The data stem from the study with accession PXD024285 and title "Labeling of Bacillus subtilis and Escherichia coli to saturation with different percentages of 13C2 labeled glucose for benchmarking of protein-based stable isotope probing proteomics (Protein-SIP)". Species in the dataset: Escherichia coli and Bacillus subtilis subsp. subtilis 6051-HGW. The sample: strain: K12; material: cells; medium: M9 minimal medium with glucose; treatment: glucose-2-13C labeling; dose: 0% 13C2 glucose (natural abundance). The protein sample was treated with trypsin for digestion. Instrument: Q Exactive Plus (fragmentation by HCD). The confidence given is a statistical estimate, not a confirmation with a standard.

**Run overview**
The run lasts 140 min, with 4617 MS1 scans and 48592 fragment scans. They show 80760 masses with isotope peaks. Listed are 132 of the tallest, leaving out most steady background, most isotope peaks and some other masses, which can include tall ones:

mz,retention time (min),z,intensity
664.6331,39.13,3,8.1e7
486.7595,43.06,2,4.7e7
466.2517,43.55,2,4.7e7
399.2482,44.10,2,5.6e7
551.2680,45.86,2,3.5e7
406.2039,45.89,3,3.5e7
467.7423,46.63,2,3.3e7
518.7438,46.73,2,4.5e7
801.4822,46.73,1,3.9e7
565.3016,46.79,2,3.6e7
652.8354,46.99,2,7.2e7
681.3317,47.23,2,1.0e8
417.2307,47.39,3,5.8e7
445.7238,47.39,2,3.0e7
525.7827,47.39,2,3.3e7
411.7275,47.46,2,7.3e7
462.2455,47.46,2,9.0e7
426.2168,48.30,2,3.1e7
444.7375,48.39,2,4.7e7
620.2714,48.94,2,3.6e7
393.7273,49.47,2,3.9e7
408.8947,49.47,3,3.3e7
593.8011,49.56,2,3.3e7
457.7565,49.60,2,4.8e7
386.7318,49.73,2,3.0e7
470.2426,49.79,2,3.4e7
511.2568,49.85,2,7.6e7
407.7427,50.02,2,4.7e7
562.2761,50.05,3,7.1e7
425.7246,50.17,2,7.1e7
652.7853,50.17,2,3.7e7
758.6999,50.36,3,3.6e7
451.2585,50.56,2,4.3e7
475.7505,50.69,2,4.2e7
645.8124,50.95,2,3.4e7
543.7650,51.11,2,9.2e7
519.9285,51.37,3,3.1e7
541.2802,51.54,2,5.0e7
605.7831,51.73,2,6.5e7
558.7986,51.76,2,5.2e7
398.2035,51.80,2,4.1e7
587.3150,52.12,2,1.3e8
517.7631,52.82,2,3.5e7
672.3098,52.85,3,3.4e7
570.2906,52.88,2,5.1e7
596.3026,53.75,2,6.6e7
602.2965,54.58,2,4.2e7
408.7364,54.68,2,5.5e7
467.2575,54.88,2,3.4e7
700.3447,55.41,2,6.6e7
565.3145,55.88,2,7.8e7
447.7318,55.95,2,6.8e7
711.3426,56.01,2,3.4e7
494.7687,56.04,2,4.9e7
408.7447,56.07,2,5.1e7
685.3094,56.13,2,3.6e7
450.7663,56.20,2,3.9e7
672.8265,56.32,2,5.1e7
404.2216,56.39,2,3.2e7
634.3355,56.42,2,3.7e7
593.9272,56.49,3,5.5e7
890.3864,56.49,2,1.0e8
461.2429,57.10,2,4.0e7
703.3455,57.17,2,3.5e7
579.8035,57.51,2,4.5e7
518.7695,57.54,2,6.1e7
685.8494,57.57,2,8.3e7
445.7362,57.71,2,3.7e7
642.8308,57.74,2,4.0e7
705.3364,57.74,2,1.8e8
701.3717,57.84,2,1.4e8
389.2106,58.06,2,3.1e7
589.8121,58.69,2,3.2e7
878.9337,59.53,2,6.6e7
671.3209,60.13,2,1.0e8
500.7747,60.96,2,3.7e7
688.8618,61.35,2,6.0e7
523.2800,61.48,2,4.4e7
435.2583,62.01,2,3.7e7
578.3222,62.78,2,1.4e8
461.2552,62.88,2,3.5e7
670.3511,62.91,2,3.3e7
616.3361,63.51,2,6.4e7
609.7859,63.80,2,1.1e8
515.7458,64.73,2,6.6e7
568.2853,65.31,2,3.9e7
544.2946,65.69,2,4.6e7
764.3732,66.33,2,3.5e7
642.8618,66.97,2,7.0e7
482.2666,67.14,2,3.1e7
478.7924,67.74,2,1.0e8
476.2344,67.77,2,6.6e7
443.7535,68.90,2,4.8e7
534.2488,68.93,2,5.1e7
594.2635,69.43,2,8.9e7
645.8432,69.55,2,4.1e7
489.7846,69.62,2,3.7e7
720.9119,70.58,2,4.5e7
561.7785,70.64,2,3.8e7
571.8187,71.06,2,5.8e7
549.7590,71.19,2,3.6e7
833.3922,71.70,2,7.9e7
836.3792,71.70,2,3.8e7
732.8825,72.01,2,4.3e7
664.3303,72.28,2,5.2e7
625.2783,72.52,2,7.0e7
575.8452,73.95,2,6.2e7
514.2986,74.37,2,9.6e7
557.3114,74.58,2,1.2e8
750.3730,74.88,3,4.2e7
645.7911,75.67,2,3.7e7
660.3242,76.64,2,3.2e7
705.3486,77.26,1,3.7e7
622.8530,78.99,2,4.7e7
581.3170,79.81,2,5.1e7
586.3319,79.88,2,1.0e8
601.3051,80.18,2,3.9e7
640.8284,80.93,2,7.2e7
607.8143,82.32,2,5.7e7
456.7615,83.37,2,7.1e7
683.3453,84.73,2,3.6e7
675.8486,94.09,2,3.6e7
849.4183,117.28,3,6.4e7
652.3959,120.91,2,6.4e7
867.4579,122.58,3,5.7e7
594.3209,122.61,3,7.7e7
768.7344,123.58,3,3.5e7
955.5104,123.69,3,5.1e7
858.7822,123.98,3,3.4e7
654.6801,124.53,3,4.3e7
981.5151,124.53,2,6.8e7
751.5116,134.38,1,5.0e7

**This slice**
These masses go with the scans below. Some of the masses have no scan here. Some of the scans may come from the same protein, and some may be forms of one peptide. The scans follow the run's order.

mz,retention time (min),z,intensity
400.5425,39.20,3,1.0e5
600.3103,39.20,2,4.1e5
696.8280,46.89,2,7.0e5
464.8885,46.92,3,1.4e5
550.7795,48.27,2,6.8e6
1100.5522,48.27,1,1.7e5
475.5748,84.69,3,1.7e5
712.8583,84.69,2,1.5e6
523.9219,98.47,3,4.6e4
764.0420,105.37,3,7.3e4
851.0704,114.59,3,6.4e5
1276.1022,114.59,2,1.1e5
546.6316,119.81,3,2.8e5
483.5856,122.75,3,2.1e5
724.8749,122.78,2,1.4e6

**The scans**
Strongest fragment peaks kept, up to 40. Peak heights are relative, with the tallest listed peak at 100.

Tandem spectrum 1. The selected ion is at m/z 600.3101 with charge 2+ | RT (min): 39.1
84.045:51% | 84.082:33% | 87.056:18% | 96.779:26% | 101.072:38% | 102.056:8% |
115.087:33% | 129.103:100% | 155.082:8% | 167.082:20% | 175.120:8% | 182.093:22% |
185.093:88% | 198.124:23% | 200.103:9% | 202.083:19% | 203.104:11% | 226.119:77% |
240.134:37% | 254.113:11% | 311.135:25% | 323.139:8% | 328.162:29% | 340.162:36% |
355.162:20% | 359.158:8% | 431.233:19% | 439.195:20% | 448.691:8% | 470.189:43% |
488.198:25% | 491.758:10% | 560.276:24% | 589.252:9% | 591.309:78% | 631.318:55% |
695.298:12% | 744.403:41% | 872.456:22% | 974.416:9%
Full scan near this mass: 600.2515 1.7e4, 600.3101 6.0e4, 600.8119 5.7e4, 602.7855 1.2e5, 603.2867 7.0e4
Top hit: QAQQLAEQQR
Estimated confidence: 99%
Next best: nothing close
Protein: Cell division protein FtsN (ftsN, P29131)
Fragment assignments: y1 175.12; y3 431.23; y4 560.28; y5 631.32; y6 744.40; y7 872.46; b2 200.10; b3 328.16; y8-H2O^2 491.76; b2-H2O 182.09; b3-NH3 311.14; b4-NH3 439.20; a1 101.07; precursor-H2O^2 591.31; immonium E-H2O 84.05; immonium E 102.06

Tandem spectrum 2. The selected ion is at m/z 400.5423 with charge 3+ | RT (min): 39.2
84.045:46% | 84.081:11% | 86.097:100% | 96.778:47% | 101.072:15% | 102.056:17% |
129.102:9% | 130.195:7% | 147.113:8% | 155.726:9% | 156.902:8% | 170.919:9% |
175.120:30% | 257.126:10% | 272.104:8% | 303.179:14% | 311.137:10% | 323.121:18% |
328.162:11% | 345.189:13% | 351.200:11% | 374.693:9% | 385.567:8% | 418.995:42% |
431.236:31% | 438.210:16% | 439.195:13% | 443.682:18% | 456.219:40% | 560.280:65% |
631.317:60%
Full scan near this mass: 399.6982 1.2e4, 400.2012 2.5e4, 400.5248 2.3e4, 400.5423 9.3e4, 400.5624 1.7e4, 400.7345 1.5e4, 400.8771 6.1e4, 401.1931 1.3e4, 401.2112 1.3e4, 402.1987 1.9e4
Same neutral mass as scan 1, in a different charge state and at about the same time. Recurring here: scan 1's b3, y1, y3, y4 and y5.
Top hit: QAQQLAEQQR
Estimated confidence: 99%
Next best: nothing close
Protein: Cell division protein FtsN (ftsN, P29131)
Fragment assignments: y1 175.12; y2 303.18; y3 431.24; y4 560.28; y5 631.32; b3 328.16; b4 456.22; b3-NH3 311.14; b4-H2O 438.21; b4-NH3 439.20; a1 101.07; internal QQ 257.13; immonium E-H2O 84.05; immonium L/I 86.10; immonium E 102.06

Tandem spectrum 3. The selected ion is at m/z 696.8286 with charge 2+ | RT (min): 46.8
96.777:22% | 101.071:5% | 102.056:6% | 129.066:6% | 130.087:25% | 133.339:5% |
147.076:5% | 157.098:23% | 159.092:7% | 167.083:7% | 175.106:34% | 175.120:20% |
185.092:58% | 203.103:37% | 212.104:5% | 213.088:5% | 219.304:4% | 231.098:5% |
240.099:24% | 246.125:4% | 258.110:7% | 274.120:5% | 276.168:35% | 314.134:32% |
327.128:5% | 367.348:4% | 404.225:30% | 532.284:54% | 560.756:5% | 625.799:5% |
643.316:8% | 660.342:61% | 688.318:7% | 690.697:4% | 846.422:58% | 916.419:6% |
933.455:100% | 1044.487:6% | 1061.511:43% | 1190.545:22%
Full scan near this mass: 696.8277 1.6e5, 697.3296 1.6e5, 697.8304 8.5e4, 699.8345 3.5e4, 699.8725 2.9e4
Top hit: TTEQSWQQQTR
Estimated confidence: 99%
Next best: nothing close
Protein: Cell division protein FtsN (ftsN, P29131)
Fragment assignments: y1 175.12; y2 276.17; y3 404.23; y4 532.28; y5 660.34; y6 846.42; y7 933.46; y8 1061.51; y9 1190.55; b2 203.10; y5-NH3 643.32; y7-NH3 916.42; y8-NH3 1044.49; b2-H2O 185.09; b3-H2O 314.13; a2 175.11; precursor-NH3^2 688.32; internal TE-H2O 213.09; internal TE 231.10; internal EQ-H2O 240.10; internal SW-CO 246.13; internal EQ 258.11; internal SW 274.12; immonium Q 101.07; immonium E 102.06; immonium W 159.09

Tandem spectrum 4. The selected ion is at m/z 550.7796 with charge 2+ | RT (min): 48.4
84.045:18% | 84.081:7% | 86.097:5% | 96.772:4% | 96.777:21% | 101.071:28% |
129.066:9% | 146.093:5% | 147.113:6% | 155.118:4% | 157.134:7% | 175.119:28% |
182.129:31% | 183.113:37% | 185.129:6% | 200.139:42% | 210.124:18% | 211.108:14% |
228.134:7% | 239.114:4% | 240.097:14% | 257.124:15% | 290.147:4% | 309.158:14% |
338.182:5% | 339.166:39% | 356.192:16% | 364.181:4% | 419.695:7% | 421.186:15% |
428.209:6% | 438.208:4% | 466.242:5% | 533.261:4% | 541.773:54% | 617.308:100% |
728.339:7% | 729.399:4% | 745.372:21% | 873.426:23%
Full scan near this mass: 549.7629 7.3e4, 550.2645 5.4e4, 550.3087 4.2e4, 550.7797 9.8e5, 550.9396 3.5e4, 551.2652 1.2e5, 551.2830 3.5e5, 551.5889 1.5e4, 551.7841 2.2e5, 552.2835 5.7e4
Top hit: QVQQPVMDR
Estimated confidence: 99%
Next best: nothing close
Protein: Cell division protein FtsZ (ftsZ, P0A9A8)
Fragment assignments: y1 175.12; y2 290.15; y3 421.19; y5 617.31; y5^2 309.16; y6 745.37; y7 873.43; b2 228.13; b3 356.19; y6-NH3 728.34; y6-H2O^2 364.18; y7-H2O^2 428.21; b2-H2O 210.12; b2-NH3 211.11; b3-H2O 338.18; b3-NH3 339.17; b4-H2O 466.24; a1 101.07; a2 200.14; precursor-H2O^2 541.77; internal QQ 257.12; immonium Q-NH3 84.05

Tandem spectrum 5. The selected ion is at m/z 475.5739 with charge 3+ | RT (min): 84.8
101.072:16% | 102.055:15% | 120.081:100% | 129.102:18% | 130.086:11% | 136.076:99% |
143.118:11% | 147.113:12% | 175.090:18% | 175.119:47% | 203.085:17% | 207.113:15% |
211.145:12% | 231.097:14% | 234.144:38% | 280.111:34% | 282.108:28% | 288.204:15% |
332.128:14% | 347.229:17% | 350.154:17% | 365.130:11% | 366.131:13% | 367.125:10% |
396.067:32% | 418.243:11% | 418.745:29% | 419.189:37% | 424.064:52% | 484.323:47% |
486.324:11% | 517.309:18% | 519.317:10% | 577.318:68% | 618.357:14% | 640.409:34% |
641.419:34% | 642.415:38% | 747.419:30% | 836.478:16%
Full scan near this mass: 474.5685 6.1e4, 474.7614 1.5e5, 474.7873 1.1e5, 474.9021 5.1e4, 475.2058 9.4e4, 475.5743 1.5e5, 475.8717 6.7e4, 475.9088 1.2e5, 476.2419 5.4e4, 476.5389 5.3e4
Top hit: MAFAEQGITELSK
Estimated confidence: 99%
Next best: nothing close
Protein: Cell division protein FtsZ (ftsZ, P0A9A8)
Fragment assignments: y1 147.11; y2 234.14; y3 347.23; y5 577.32; y7 747.42; b2 203.09; b3 350.15; y1-H2O 129.10; y1-NH3 130.09; a2 175.09; immonium Q 101.07; immonium E 102.06; immonium F 120.08

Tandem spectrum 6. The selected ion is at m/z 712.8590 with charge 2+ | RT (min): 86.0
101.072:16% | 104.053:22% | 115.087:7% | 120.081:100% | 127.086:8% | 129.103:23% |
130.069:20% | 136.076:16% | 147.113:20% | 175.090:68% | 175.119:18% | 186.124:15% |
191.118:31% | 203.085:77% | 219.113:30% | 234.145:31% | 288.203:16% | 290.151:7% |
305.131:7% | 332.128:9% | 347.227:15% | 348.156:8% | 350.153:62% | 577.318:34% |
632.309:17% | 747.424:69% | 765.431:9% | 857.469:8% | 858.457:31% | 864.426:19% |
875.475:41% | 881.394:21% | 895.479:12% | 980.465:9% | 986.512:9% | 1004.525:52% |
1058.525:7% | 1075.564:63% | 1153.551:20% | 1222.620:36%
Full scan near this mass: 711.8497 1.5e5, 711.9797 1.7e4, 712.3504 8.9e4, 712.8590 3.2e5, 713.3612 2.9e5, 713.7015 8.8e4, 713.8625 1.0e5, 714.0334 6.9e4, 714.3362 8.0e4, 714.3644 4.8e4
The same neutral mass as scan 5, at another charge. The peaks in common include that scan's b2, b3, y1, y2, y3, y5 and y7.
Top hit: MAFAEQGITELSK
Estimated confidence: 99%
Next best: nothing close
Protein: Cell division protein FtsZ (ftsZ, P0A9A8)
Fragment assignments: y1 147.11; y2 234.15; y3 347.23; y5 577.32; y7 747.42; y8 875.48; y9 1004.53; y10 1075.56; y11 1222.62; b2 203.09; b3 350.15; y1-H2O 129.10; y8-H2O 857.47; y8-NH3 858.46; y9-H2O 986.51; y10-NH3 1058.53; a2 175.09; internal AF-CO 191.12; internal AF 219.11; internal AFA 290.15; internal FAE 348.16; immonium Q 101.07; immonium M 104.05; immonium F 120.08

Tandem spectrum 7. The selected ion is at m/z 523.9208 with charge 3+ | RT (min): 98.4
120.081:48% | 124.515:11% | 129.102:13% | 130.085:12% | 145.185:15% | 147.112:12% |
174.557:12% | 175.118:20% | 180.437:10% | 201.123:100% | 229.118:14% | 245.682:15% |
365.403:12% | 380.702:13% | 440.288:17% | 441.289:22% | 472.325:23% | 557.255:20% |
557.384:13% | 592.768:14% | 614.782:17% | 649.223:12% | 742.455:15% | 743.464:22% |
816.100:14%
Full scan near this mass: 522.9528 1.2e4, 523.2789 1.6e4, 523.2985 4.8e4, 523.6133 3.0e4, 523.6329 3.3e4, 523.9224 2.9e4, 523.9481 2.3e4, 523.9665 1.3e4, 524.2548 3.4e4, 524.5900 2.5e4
Top hit: none found

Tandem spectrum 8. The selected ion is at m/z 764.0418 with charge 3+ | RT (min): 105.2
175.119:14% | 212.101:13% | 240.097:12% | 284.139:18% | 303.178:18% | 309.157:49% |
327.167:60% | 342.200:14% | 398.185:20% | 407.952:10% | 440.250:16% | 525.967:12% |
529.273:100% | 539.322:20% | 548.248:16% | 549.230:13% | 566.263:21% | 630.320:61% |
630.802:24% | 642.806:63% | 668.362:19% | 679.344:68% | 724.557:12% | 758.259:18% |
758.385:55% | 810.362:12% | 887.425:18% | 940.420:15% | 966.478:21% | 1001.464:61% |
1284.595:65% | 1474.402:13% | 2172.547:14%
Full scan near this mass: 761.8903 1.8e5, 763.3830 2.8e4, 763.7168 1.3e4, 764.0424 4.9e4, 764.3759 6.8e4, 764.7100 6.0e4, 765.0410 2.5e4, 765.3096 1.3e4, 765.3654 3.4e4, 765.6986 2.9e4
Top hit: [Gln->pyro-Glu]-QQPTQLVEVPWNEQTPEQR
Estimated confidence: 99%
Next best: nothing close
Protein: Cell division protein FtsN (ftsN, P29131)
Fragment assignments: y1 175.12; y2 303.18; y4 529.27; y5 630.32; y6 758.39; y7 887.43; y8 1001.46; y10 1284.60; y10^2 642.81; b2 240.10; b5 566.26; b6 679.34; b5-H2O 548.25; b5-NH3 549.23; a2 212.10; a3 309.16; internal PW 284.14; internal QPT 327.17; internal LVE 342.20; internal PWN 398.19; internal PTQL 440.25; internal PTQLV 539.32; internal PTQLVE 668.36

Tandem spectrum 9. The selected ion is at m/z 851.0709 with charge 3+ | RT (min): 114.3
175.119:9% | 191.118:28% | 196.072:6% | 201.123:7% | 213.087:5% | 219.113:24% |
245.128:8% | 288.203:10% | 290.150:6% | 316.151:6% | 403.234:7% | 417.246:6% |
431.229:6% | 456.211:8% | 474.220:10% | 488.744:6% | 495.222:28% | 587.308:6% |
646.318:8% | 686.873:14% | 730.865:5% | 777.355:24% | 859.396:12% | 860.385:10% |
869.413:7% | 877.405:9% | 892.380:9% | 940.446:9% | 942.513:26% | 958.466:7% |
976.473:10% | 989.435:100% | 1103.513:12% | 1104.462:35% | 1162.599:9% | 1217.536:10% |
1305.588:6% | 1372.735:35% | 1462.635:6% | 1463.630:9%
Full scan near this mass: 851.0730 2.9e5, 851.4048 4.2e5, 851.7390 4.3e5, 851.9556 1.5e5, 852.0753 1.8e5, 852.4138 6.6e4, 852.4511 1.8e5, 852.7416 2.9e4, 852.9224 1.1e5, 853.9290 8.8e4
Top hit: AFASDNATVVIGTSLDPDMNDELR
Estimated confidence: 99%
Next best: nothing close
Protein: Cell division protein FtsZ (ftsZ, P0A9A8)
Fragment assignments: y1 175.12; y2 288.20; y3 417.25; y5 646.32; y6 777.36; y7 892.38; y8 989.44; y8^2 495.22; y9 1104.46; y10 1217.54; y13 1462.64; b2 219.11; b3 290.15; b9 877.41; b10 976.47; b9-H2O 859.40; b9-NH3 860.39; b10-H2O 958.47; a2 191.12; internal TV 201.12; internal DP 213.09; internal SLD 316.15; y13 isotope 1463.63

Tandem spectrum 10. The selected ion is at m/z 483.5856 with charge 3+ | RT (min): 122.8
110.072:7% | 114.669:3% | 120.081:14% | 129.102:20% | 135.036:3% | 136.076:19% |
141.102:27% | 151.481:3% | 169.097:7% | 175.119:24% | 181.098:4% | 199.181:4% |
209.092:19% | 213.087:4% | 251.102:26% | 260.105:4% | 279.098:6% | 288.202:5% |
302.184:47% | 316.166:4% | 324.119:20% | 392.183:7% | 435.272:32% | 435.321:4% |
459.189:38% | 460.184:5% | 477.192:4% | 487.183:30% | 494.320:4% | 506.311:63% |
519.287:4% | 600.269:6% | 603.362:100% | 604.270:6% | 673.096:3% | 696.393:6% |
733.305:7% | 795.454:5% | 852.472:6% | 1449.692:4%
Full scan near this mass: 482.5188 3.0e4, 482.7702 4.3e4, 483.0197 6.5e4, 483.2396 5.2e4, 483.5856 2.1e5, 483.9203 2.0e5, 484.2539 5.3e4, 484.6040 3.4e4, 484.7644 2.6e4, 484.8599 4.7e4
Top hit: EPDYLDIPAFLR
Estimated confidence: 99%
Next best: nothing close
Protein: Cell division protein FtsZ (ftsZ, P0A9A8)
Fragment assignments: y1 175.12; y2 288.20; y3 435.27; y4 506.31; y5 603.36; y5^2 302.18; b6 733.31; b2-H2O 209.09; b3-H2O 324.12; b4-H2O 487.18; b5-H2O 600.27; internal PA-CO 141.10; internal PA 169.10; internal PD 213.09; internal DY-CO 251.10; internal DY 279.10; internal PAF 316.17; internal DYL 392.18; immonium F 120.08; immonium Y 136.08

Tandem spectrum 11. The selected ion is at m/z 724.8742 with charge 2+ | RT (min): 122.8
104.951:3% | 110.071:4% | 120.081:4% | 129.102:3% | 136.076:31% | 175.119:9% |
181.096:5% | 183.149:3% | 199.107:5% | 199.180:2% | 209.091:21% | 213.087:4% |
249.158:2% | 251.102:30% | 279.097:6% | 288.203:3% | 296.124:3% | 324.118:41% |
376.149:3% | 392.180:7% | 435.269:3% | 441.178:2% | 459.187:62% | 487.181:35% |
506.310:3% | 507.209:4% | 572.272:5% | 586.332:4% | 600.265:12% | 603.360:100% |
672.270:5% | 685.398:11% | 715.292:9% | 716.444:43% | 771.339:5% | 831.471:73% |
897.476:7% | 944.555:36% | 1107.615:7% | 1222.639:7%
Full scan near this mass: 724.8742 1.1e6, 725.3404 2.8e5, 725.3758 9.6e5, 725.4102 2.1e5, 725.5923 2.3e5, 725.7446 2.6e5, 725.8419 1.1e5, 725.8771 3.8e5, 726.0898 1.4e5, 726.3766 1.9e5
The same neutral mass as scan 10, at another charge and at about the same time. Recurring here: scan 10's y1, y2, y3, y4 and y5.
Top hit: EPDYLDIPAFLR
Estimated confidence: 99%
Next best: nothing close
Protein: Cell division protein FtsZ (ftsZ, P0A9A8)
Fragment assignments: y1 175.12; y2 288.20; y3 435.27; y4 506.31; y5 603.36; y6 716.44; y7 831.47; y8 944.56; y9 1107.62; y10 1222.64; y5-NH3 586.33; b2-H2O 209.09; b3-H2O 324.12; b4-H2O 487.18; b5-H2O 600.27; b6-H2O 715.29; a2 199.11; internal PD 213.09; internal DY-CO 251.10; internal DY 279.10; internal PDY 376.15; internal DYL 392.18; internal DYLD 507.21; immonium F 120.08; immonium Y 136.08

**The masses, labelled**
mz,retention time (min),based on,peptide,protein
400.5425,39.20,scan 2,QAQQLAEQQR,ftsN
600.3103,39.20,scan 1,QAQQLAEQQR,ftsN
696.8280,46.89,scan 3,TTEQSWQQQTR,ftsN
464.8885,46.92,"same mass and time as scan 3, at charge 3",TTEQSWQQQTR,ftsN
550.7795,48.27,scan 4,QVQQPVMDR,ftsZ
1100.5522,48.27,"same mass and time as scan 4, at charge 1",QVQQPVMDR,ftsZ
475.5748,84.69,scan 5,MAFAEQGITELSK,ftsZ
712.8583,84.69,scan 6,MAFAEQGITELSK,ftsZ
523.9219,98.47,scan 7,no label,-
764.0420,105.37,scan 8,[Gln->pyro-Glu]-QQPTQLVEVPWNEQTPEQR,ftsN
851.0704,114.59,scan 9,AFASDNATVVIGTSLDPDMNDELR,ftsZ
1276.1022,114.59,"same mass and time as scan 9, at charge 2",AFASDNATVVIGTSLDPDMNDELR,ftsZ
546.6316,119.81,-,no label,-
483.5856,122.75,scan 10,EPDYLDIPAFLR,ftsZ
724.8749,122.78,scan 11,EPDYLDIPAFLR,ftsZ

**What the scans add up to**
- Scans 1, 2, 3 and 8: 3 peptides of Cell division protein FtsN (ftsN, P29131). These scans cover residues 131-149, 158-167 and 174-184 of its 319 residues.
- Scans 4, 5, 6, 9, 10 and 11: 4 peptides of Cell division protein FtsZ (ftsZ, P0A9A8). These scans cover residues 143-155, 284-307, 330-338 and 368-379 of its 383 residues.